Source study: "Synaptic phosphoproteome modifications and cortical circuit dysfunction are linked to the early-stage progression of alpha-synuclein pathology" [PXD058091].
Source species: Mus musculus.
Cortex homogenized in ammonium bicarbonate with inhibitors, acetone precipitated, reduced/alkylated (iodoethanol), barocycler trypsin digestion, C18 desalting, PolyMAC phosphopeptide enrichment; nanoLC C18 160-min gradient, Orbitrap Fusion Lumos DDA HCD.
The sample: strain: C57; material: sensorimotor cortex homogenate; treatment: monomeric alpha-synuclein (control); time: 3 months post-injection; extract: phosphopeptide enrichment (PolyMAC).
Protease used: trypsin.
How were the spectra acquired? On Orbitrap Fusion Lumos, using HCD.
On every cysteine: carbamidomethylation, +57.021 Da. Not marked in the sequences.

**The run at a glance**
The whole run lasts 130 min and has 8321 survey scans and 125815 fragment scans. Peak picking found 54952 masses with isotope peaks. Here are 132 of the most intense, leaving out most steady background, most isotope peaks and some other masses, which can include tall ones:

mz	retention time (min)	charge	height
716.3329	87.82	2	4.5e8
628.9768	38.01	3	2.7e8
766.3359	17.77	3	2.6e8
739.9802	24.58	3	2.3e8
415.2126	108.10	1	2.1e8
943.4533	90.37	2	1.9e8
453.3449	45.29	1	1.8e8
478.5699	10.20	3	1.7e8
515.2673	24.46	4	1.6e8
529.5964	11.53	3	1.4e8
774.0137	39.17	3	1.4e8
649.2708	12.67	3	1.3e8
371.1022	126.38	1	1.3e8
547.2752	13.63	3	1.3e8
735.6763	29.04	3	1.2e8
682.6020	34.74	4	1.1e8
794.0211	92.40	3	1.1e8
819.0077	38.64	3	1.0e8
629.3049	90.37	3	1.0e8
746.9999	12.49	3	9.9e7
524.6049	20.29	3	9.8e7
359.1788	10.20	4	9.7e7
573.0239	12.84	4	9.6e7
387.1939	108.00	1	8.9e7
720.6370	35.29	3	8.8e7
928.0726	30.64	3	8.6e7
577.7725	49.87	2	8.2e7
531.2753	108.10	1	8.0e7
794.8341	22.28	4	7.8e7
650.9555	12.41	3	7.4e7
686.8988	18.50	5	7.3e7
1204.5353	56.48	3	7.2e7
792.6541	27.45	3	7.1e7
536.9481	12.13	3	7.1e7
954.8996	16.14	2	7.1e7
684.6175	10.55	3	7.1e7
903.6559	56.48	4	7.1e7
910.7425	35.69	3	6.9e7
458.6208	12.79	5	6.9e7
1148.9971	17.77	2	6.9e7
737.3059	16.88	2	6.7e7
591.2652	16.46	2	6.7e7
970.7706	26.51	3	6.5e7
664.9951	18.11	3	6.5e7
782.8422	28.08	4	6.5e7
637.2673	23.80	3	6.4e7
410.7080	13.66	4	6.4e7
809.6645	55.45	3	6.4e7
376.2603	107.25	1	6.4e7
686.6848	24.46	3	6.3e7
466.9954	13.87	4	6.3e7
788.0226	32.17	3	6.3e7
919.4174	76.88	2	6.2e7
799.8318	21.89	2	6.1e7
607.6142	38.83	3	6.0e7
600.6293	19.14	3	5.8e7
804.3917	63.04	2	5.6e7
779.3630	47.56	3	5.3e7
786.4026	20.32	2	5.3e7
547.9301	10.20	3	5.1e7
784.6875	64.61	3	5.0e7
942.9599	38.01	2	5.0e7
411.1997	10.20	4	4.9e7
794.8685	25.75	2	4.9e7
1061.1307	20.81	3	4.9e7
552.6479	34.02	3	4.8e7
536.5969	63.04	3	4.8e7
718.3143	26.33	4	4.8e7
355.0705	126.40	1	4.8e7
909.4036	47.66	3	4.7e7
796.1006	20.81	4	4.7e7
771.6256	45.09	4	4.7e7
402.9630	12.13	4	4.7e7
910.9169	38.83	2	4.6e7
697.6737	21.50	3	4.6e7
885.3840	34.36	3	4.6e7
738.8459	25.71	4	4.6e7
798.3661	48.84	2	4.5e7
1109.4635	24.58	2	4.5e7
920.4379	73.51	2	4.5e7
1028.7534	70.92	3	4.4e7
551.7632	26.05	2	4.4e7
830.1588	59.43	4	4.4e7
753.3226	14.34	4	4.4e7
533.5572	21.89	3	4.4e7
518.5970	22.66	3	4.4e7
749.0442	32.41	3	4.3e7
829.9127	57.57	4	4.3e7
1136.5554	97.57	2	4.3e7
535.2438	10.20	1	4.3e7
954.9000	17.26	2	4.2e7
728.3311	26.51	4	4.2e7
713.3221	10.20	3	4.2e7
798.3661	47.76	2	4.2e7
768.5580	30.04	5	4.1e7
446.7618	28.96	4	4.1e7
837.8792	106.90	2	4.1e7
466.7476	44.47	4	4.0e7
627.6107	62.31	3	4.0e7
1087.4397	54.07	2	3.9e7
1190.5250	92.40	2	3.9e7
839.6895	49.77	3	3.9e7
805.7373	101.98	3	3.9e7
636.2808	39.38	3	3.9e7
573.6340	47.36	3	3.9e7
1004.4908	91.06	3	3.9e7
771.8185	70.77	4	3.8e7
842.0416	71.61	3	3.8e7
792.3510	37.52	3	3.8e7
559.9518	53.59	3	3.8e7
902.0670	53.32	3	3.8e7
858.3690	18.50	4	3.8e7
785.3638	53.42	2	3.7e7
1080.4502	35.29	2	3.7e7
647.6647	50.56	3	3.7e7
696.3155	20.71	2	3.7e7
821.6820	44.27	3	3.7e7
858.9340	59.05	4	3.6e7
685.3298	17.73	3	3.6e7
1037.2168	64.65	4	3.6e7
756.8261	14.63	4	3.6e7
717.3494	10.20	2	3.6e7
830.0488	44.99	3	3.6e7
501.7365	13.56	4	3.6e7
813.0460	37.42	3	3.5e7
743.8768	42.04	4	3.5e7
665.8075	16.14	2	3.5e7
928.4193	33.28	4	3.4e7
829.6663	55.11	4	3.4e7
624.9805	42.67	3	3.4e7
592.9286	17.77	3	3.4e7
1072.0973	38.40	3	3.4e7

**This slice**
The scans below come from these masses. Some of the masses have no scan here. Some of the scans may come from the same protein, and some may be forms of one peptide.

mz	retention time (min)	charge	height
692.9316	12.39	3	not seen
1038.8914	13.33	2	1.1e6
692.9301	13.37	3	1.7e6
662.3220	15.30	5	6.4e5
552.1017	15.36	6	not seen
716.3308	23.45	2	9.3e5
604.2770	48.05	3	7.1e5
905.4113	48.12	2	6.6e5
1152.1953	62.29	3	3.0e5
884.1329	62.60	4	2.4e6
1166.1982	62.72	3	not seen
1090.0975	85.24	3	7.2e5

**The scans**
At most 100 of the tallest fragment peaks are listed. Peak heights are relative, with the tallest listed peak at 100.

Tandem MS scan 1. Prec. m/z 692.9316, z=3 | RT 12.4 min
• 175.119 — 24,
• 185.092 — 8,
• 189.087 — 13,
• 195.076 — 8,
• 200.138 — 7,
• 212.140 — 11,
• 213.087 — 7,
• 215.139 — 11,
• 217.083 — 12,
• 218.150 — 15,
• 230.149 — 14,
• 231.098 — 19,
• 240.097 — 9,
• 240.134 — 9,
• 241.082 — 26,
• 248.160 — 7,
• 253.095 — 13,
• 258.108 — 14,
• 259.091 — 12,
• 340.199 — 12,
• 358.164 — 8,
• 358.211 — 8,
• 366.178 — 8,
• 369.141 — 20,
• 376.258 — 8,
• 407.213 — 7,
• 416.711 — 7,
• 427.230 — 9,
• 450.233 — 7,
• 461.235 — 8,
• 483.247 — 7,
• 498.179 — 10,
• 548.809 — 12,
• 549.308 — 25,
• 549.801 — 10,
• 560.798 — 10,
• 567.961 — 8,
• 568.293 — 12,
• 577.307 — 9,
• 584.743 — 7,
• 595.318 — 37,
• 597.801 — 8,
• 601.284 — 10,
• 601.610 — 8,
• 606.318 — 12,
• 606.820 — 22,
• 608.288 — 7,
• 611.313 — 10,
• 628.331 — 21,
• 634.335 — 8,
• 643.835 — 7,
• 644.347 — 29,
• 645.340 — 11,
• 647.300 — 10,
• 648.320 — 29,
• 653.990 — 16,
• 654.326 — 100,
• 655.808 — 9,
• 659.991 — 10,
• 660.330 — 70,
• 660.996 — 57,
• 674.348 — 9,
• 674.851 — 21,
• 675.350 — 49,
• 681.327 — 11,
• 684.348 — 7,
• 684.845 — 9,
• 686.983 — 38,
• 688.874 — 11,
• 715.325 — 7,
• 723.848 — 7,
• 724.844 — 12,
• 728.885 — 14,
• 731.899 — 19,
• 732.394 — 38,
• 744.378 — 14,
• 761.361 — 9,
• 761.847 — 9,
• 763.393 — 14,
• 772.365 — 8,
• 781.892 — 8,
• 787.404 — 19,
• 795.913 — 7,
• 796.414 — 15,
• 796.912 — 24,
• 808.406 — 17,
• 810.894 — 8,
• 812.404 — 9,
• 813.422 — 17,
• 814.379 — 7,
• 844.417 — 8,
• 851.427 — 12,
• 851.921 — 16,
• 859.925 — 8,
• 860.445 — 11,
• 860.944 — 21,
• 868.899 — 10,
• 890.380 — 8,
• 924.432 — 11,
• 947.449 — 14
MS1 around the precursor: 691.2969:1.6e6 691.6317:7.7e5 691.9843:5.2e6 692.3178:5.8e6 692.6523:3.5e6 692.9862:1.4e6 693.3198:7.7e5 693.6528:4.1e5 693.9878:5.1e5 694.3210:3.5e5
Putative peptide: GTGDCS(+79.97)DEEVDGKADGADAK
Probability correct: 50%
Competing matches: GT(+79.97)GDCSDEEVDGKADGADAK [40%]
Protein: Myosin-9 (Myh9, Q8VDD5)
Assignments (first sequence): 218.150 (y2); 947.449 (y10); 647.300 (y7); 461.235 (y5); 416.711 (y9 2+); 200.138 (y2-H2O)

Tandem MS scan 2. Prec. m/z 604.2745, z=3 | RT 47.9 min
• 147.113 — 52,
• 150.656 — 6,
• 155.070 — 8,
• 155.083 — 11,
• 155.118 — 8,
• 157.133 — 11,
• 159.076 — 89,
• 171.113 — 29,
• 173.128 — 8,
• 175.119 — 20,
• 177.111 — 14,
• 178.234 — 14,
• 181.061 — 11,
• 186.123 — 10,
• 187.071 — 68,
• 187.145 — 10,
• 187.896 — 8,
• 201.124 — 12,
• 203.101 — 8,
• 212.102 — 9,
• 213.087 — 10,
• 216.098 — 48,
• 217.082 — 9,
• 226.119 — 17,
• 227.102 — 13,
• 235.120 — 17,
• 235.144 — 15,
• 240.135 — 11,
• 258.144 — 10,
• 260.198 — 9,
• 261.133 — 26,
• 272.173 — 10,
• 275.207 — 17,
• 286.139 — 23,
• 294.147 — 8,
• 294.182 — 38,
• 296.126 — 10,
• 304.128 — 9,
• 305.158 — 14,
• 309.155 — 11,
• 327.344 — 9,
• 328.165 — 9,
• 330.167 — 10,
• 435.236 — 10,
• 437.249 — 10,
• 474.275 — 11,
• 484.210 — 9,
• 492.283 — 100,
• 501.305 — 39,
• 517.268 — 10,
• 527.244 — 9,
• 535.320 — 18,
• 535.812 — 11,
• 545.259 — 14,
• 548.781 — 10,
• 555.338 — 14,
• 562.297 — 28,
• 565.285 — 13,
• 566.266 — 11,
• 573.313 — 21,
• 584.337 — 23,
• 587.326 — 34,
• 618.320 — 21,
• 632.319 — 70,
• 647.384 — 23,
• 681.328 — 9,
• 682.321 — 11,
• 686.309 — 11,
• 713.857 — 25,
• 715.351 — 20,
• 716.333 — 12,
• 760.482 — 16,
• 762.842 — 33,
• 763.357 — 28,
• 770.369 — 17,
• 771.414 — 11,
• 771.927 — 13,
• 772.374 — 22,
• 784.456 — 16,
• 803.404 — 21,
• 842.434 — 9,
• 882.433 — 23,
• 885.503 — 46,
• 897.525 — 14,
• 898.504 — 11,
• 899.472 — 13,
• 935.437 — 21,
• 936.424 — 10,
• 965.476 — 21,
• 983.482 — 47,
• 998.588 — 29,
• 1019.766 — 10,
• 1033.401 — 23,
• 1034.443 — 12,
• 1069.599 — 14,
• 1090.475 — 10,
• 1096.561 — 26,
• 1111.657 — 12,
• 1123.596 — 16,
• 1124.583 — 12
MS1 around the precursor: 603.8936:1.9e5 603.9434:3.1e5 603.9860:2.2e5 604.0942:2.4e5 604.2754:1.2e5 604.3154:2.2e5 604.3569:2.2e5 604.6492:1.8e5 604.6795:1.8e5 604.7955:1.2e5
Putative peptide: DAVYGT(+79.97)PQKYDPTFK selected as M+1
Probability correct: 75%
Protein: Isoform 2 of Choline transporter-like protein 2 (Slc44a2, Q8BY89-2) (or a close relative), if the peptide is right
Assignments: 492.283 (y4); 159.076 (a2); 632.319 (y11-H3PO4 2+); 187.071 (b2); 147.113 (y1); 294.182 (y2); 762.842 (y12 2+); 562.297 (y9 2+); 713.857 (y12-H3PO4 2+); 286.139 (b3); 770.369 (y6); 686.309 (b7-H3PO4); 474.275 (y4-H2O); 258.144 (a3)

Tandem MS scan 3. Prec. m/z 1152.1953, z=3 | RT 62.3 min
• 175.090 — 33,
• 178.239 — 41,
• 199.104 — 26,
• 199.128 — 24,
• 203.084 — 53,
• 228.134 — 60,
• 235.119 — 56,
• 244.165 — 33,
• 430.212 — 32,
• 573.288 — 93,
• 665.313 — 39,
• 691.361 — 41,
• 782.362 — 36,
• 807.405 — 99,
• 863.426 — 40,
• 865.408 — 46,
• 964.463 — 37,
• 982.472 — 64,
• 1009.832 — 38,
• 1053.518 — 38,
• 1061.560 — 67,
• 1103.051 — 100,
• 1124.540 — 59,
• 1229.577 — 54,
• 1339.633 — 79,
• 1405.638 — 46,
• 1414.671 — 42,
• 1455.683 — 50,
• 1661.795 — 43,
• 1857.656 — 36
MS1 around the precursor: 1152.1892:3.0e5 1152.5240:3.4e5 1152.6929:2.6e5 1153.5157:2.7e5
Putative peptide: AMVQVSDQTMHSIPTS(+79.97)PSHGSAAAYQGFSPQR selected as M+1
Probability correct: 55%
Competing matches: AMVQVSDQTMHSIPTSPS(+79.97)HGSAAAYQGFSPQR selected as M+1 [20%]; AMVQVSDQTMHSIPT(+79.97)SPSHGSAAAYQGFSPQR selected as M+1 [10%]
Protein: Pleckstrin homology domain containing, family A member 5 (Plekha5, E9Q6H8)
Assignments (first sequence): 1339.633 (y13); 982.472 (y8); 1124.540 (y10); 203.084 (b2); 865.408 (y17-H3PO4 2+); 691.361 (y6); 1053.518 (y9); 964.463 (y8-H2O); 782.362 (y15 2+); 175.090 (a2); 430.212 (b4)

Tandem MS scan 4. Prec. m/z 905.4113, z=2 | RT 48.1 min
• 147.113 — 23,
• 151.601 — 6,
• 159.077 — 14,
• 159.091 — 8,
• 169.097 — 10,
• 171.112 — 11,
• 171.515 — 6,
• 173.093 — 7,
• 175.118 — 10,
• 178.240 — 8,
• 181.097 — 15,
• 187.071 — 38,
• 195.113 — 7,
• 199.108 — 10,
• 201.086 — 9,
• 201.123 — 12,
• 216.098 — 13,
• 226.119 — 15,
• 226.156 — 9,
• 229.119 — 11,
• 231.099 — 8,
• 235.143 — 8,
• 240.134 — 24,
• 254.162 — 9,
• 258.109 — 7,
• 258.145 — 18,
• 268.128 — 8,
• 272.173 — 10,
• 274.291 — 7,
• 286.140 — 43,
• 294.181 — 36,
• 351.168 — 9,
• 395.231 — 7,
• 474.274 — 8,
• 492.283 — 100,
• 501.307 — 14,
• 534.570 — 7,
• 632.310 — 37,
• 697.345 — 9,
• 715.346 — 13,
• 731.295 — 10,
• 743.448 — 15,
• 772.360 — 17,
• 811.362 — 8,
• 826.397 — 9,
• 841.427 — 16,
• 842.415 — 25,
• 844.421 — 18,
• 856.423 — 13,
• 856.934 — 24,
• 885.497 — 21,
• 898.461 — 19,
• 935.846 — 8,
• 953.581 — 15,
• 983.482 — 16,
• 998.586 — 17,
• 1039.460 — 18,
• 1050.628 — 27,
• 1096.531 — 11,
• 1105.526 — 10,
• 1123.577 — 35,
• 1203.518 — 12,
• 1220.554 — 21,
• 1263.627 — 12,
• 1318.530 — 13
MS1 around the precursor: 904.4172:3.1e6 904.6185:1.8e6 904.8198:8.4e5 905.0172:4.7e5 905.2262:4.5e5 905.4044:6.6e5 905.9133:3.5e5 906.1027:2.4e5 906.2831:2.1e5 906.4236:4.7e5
Putative peptide: DAVYGT(+79.97)PQKYDPTFK
Probability correct: 98%
Protein: Isoform 2 of Choline transporter-like protein 2 (Slc44a2, Q8BY89-2) (or a close relative)
Assignments: 492.283 (y4); 286.140 (b3); 187.071 (b2); 294.181 (y2); 1123.577 (y9); 147.113 (y1); 1220.554 (b11-H3PO4); 898.461 (y7); 258.145 (a3); 226.119 (int PQ); 181.097 (int PT-H2O); 159.077 (a2); 856.423 (p-H3PO4 2+); 1318.530 (b11); 1203.518 (b10); 1263.627 (y11-H3PO4); 171.112 (int AV); 199.108 (int PT); 1105.526 (b10-H3PO4); 474.274 (y4-H2O); 268.128 (b3-H2O); 395.231 (y3)

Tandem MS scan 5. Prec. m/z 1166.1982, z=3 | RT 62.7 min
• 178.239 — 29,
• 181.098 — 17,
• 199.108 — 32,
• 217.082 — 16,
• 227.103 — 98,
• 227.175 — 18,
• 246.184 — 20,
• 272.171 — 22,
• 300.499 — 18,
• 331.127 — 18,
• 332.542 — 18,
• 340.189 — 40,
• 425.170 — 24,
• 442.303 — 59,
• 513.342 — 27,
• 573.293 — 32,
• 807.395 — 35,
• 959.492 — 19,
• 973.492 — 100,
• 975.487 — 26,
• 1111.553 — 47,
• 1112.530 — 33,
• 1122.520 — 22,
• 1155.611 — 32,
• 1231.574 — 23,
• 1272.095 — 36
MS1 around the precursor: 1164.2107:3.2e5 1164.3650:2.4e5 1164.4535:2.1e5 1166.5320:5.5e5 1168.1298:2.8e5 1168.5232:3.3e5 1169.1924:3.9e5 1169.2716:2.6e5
Putative peptide: SEPELTTVAEVDESNGEEKS(+79.97)EPVSETEAPVVK selected as M+1
Probability correct: 25%
Competing matches: SEPELTTVAEVDES(+79.97)NGEEKSEPVSETEAPVVK selected as M+1 [15%]; SEPELTT(+79.97)VAEVDESNGEEKSEPVSETEAPVVK selected as M+1 [5%]; SEPELT(+79.97)TVAEVDESN(+0.98)GEEKSEPVSETEAPVVK [5%]
Protein: Pleckstrin homology domain containing, family A member 5 (Plekha5, E9Q6H8), if the peptide is right
Assignments (first sequence): 442.303 (y4); 340.189 (int PEL); 1155.611 (y11); 513.342 (y5); 425.170 (b4-H2O); 246.184 (y2); 959.492 (y9); 331.127 (int ESN); 217.082 (b2)

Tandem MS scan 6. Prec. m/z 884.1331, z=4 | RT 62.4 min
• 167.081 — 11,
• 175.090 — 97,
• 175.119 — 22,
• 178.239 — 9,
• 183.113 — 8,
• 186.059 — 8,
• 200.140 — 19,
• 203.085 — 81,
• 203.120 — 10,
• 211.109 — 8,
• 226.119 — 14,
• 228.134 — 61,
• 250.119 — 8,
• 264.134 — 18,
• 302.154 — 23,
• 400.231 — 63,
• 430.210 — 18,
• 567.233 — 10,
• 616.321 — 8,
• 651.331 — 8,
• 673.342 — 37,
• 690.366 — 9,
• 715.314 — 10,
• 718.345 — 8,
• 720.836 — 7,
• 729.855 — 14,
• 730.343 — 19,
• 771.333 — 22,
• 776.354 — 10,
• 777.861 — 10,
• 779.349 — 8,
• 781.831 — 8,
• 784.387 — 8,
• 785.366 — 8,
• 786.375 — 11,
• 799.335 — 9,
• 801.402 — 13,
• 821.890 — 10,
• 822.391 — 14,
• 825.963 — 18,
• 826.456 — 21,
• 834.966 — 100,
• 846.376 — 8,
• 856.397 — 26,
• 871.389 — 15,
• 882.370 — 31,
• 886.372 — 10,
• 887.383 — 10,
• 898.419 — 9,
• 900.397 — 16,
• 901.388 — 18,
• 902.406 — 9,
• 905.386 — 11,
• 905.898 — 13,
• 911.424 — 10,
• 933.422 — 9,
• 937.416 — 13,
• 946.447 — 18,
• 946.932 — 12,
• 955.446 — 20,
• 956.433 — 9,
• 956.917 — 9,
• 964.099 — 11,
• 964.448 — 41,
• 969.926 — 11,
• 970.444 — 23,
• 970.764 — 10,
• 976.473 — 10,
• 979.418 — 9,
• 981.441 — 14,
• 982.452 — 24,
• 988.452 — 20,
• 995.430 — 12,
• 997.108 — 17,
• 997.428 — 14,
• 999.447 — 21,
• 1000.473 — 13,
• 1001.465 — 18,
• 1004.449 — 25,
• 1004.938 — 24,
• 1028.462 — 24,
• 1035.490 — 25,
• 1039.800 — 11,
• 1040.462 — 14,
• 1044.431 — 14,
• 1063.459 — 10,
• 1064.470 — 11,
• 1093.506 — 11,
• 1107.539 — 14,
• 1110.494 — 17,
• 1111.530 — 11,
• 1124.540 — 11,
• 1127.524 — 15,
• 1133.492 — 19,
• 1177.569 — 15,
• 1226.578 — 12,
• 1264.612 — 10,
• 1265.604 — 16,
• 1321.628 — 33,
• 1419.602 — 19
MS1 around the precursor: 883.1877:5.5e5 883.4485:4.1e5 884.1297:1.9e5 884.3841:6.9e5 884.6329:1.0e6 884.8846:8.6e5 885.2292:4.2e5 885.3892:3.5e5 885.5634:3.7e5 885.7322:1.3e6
Putative peptide: AMVQVSDQTMHSIPTS(+79.97)PSHGSAAAYQGFS(+79.97)PQR
Probability correct: 65%
Competing matches: AMVQVS(+79.97)DQTMHSIPTSPSHGSAAAYQGFS(+79.97)PQR [25%]
Protein: Pleckstrin homology domain containing, family A member 5 (Plekha5, E9Q6H8)
Assignments (first sequence): 175.090 (a2); 203.085 (b2); 400.231 (y3); 964.448 (y8-H3PO4); 673.342 (y6-H3PO4); 1321.628 (y13-H3PO4); 1004.449 (y19-H3PO4 2+); 1035.490 (y9-H3PO4); 302.154 (b3); 771.333 (y6); 175.119 (y1); 1419.602 (y13); 1133.492 (y9); 430.210 (b4); 1177.569 (y11-H3PO4); 729.855 (y14-H3PO4 2+); 822.391 (y16-H3PO4 2+ isotope); 1044.431 (y8-H2O); 801.402 (y7-H3PO4); 905.386 (y17-H3PO4 2+); 821.890 (y16-H3PO4 2+); 1264.612 (y12-H3PO4); 567.233 (y4); 616.321 (b6)

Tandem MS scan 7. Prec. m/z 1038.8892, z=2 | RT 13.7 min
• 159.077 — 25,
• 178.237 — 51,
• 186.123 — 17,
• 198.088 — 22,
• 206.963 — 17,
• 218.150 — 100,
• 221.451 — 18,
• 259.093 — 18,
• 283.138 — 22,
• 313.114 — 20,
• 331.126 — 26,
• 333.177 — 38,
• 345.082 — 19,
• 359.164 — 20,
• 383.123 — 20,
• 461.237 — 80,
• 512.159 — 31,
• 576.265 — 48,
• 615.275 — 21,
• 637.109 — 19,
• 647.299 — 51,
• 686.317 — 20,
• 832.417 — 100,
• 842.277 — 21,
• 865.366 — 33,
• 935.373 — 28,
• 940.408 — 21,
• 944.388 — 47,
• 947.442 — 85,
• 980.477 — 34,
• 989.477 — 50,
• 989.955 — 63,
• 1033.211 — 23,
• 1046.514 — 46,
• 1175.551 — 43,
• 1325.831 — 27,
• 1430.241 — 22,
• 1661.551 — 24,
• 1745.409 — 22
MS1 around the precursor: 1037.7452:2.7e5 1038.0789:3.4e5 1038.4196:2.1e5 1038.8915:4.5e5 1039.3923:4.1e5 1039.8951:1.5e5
Putative peptide: GTGDCS(+79.97)DEEVDGKADGADAK
Probability correct: 98%
Protein: Myosin-9 (Myh9, Q8VDD5)
Assignments: 218.150 (y2); 832.417 (y9); 947.442 (y10); 461.237 (y5); 647.299 (y7); 576.265 (y6); 1046.514 (y11); 1175.551 (y12); 333.177 (y3); 331.126 (b4); 159.077 (b2); 198.088 (b3-H2O); 313.114 (b4-H2O); 259.093 (int EE); 186.123 (int GK)

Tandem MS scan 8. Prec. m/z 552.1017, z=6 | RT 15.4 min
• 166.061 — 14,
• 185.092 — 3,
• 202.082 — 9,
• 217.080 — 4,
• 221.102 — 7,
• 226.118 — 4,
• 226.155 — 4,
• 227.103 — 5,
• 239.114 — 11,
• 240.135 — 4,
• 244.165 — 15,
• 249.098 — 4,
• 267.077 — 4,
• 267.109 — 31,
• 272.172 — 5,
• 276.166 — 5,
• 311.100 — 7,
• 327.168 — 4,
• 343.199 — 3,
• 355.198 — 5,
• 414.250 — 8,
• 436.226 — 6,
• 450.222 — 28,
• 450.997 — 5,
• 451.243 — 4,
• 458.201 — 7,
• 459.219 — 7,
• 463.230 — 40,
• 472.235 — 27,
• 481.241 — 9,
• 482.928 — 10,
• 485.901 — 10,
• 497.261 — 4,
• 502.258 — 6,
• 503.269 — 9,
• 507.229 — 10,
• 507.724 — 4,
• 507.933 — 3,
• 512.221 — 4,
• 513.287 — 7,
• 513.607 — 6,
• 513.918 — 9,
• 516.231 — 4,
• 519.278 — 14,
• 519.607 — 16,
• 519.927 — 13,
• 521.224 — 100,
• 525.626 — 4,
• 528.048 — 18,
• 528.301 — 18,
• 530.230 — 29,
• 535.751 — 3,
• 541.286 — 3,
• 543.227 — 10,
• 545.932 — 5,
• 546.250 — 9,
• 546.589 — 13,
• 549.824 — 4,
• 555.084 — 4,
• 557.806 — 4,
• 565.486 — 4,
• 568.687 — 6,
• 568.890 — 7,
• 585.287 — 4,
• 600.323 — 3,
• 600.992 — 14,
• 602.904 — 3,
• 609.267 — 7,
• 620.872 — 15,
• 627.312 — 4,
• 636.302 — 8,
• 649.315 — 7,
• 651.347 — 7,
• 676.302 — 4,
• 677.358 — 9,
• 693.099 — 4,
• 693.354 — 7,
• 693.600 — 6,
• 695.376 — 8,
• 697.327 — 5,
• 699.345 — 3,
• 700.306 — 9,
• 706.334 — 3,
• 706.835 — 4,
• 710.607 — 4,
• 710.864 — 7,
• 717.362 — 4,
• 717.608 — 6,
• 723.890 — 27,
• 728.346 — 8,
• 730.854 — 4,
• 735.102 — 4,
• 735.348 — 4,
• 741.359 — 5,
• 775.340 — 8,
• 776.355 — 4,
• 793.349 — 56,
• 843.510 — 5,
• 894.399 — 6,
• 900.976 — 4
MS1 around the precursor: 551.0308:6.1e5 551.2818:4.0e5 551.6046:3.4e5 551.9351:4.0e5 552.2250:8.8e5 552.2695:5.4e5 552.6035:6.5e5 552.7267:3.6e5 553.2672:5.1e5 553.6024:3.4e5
Putative peptide: EPLSSSPFSHSPETRPPTSEGPCTGPRDAVK
Probability correct: 35%
Competing matches: SNAVS(+79.97)PTRNEENGAPEKPVEKPHEKPETR [15%]; SNAVSPT(+79.97)RNEENGAPEKPVEKPHEKPETR [5%]
Assignments (first sequence): 502.258 (y9 2+); 227.103 (b2); 343.199 (y6 2+)

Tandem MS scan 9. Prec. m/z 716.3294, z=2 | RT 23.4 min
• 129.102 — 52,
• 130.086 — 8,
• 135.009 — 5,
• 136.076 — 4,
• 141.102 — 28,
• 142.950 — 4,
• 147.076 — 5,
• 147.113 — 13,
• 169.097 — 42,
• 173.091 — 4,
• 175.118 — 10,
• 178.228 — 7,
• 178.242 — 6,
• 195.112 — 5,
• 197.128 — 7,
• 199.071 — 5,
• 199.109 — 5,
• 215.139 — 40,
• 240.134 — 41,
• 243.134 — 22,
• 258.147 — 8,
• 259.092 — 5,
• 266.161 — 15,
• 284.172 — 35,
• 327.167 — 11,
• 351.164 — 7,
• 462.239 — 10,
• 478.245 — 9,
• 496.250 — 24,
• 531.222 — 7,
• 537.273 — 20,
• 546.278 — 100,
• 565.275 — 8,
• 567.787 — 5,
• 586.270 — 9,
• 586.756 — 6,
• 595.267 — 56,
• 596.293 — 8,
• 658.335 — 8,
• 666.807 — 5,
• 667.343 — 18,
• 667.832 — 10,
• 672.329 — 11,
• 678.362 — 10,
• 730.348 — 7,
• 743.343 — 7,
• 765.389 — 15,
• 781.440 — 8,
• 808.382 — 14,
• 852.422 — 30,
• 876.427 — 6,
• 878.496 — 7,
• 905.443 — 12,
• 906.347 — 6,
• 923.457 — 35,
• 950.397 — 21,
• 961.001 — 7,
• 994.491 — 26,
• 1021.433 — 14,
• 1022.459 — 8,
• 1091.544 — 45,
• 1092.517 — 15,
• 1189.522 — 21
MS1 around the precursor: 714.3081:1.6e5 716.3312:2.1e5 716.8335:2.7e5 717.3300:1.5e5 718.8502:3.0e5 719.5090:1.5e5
Putative peptide: LEPAASSLS(+79.97)PDHK
Probability correct: 98%
Protein: PALM2-AKAP2 fusion protein (Pakap, O54931)
Assignments: 546.278 (y11-H3PO4 2+); 595.267 (y11 2+); 129.102 (y1-H2O); 1091.544 (y11-H3PO4); 169.097 (int PA); 240.134 (int PAA); 215.139 (a2); 923.457 (y9-H3PO4); 284.172 (y2); 852.422 (y8-H3PO4); 141.102 (int PA-CO); 994.491 (y10-H3PO4); 496.250 (y4); 243.134 (b2); 950.397 (y8); 1189.522 (y11); 667.343 (p-H3PO4 2+); 765.389 (y7-H3PO4); 266.161 (y2-H2O); 1021.433 (y9); 147.113 (y1); 327.167 (int PAAS); 678.362 (y6-H3PO4); 478.245 (y4-H2O); 130.086 (y1-NH3); 565.275 (y5-H3PO4); 586.756 (y11-NH3 2+)

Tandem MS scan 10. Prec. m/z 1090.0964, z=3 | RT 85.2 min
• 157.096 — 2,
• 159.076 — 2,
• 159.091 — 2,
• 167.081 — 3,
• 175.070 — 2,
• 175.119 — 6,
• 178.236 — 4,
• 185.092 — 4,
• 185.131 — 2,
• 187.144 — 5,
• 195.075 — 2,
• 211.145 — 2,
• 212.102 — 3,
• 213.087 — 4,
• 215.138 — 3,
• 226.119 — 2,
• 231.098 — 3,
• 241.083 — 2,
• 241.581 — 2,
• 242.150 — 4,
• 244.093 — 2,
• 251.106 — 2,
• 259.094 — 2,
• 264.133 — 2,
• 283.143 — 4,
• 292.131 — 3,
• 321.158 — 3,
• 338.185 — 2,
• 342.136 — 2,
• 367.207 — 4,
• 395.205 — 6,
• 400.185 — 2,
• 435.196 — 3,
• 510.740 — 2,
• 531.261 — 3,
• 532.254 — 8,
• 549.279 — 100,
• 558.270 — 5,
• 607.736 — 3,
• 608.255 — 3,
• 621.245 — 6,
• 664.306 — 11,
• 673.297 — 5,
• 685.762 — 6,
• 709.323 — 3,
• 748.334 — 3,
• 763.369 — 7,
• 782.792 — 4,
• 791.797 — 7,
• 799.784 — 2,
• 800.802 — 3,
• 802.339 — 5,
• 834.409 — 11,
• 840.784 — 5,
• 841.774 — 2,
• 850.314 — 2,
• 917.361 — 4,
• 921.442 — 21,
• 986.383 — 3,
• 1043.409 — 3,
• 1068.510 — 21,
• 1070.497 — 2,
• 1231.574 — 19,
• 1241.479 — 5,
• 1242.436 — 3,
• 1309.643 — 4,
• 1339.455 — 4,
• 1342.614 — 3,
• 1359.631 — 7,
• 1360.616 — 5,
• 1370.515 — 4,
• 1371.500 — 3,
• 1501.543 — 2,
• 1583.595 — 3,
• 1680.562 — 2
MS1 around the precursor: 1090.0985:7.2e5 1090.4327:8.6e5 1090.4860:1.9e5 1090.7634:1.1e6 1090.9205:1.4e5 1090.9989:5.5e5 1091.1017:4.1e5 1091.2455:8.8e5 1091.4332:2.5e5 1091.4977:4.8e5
Putative peptide: SAVHYDEDS(+79.97)GS(+79.97)EEETLQYFSAVDPNYR
Probability correct: 70%
Competing matches: SAVHYDEDS(+79.97)GSEEET(+79.97)LQYFSAVDPNYR [20%]; SAVHYDEDSGS(+79.97)EEET(+79.97)LQYFSAVDPNYR [5%]
Protein: Autophagy-related protein 2 homolog B (Atg2b, Q80XK6)
Assignments (first sequence): 549.279 (y4); 921.442 (y8); 1068.510 (y9); 1231.574 (y10); 664.306 (y5); 834.409 (y7); 532.254 (y4-NH3); 1359.631 (y11); 763.369 (y6); 395.205 (b4); 175.119 (y1); 558.270 (b5); 187.144 (int TL-CO); 802.339 (b7); 673.297 (b6); 917.361 (b8); 242.150 (int LQ); 213.087 (int DP); 1339.455 (b12-H3PO4); 185.092 (int DP-CO); 367.207 (a4); 215.138 (int TL); 1342.614 (y11-NH3); 1043.409 (b10-H3PO4); 292.131 (int QY); 435.196 (y3-NH3); 986.383 (b9-H3PO4); 212.102 (int PN); 321.158 (y2-NH3); 231.098 (int ET); 264.133 (int QY-CO); 259.094 (int EE); 241.083 (int EE-H2O); 338.185 (y2); 159.076 (b2)

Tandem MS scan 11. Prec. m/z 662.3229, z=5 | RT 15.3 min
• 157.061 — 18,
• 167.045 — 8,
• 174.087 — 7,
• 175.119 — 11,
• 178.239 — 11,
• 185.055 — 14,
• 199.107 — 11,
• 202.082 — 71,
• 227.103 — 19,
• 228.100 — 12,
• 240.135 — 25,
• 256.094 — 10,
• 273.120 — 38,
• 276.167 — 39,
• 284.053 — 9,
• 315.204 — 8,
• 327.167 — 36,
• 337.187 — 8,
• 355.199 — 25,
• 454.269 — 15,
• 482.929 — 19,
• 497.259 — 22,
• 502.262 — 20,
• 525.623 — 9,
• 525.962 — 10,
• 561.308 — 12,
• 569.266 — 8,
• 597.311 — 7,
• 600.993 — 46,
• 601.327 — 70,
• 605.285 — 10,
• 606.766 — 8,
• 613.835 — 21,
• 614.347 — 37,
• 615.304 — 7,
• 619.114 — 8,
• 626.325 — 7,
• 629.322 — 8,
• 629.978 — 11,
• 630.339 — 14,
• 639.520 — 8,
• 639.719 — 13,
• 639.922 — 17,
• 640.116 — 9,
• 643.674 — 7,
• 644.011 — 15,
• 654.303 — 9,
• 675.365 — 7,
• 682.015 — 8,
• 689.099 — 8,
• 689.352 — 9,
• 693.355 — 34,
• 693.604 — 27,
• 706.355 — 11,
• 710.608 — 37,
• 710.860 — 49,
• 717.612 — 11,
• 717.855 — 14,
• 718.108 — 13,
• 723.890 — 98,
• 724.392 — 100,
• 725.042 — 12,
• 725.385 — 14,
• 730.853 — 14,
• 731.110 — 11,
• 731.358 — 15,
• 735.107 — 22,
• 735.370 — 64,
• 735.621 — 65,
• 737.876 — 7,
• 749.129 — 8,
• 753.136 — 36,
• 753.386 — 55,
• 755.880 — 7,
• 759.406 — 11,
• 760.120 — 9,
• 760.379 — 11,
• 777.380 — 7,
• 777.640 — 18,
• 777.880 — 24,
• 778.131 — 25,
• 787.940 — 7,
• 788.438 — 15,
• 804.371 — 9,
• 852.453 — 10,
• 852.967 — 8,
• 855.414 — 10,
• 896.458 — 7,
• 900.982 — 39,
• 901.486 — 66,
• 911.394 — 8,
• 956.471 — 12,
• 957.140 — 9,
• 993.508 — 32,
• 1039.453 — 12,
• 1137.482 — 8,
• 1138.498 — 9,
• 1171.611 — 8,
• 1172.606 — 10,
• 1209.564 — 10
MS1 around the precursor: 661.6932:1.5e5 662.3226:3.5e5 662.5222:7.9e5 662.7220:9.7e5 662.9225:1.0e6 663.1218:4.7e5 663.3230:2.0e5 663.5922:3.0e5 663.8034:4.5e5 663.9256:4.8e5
Putative peptide: SNAVS(+79.97)PTRNEENGAPEKPVEKPHEKPETR
Probability correct: 90%
Competing matches: SNAVSPT(+79.97)RNEENGAPEKPVEKPHEKPETR [5%]
Protein: La-related protein 4 (Larp4, Q8BWW4)
Assignments (first sequence): 724.392 (y12 2+ isotope); 723.890 (y12 2+); 202.082 (b2); 601.327 (y15 3+ isotope); 901.486 (y15 2+ isotope); 600.993 (y15 3+); 900.982 (y15 2+); 276.167 (y2); 273.120 (b3); 993.508 (y8); 355.199 (int PEK); 497.259 (y8 2+); 502.262 (y4); 482.929 (y12 3+); 454.269 (int EKPV); 644.011 (y17 3+ isotope); 185.055 (b2-NH3); 561.308 (y9 2+); 175.119 (y1); 759.406 (y6); 852.453 (y14 2+); 256.094 (b3-NH3); 525.623 (y13 3+); 337.187 (int PEK-H2O); 675.365 (y11 2+); 787.940 (y13 2+); 174.087 (a2); 896.458 (y7); 643.674 (y17 3+)

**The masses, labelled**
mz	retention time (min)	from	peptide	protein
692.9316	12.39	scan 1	GTGDCS(+79.97)DEEVDGKADGADAK (site uncertain)	Myh9
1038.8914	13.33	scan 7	GTGDCS(+79.97)DEEVDGKADGADAK	Myh9
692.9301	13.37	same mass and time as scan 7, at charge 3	GTGDCS(+79.97)DEEVDGKADGADAK	Myh9
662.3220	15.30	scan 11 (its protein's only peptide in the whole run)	SNAVS(+79.97)PTRNEENGAPEKPVEKPHEKPETR (site uncertain)	Larp4 (rests on one peptide)
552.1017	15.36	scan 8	EPLSSSPFSHSPETRPPTSEGPCTGPRDAVK (only a guess)	-
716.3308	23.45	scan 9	LEPAASSLS(+79.97)PDHK	Pakap
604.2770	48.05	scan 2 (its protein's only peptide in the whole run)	DAVYGT(+79.97)PQKYDPTFK selected as M+1 (uncertain)	Slc44a2 (or a close relative), if the peptide is right (rests on one peptide)
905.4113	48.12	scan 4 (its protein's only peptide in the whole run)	DAVYGT(+79.97)PQKYDPTFK	Slc44a2 (or a close relative) (rests on one peptide)
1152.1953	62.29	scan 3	AMVQVSDQTMHSIPTS(+79.97)PSHGSAAAYQGFSPQR selected as M+1 (site uncertain)	Plekha5
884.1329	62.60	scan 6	AMVQVSDQTMHSIPTS(+79.97)PSHGSAAAYQGFS(+79.97)PQR (site uncertain)	Plekha5
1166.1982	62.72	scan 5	SEPELTTVAEVDESNGEEKS(+79.97)EPVSETEAPVVK selected as M+1 (only a guess)	Plekha5, if the peptide is right
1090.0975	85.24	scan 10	SAVHYDEDS(+79.97)GS(+79.97)EEETLQYFSAVDPNYR (site uncertain)	Atg2b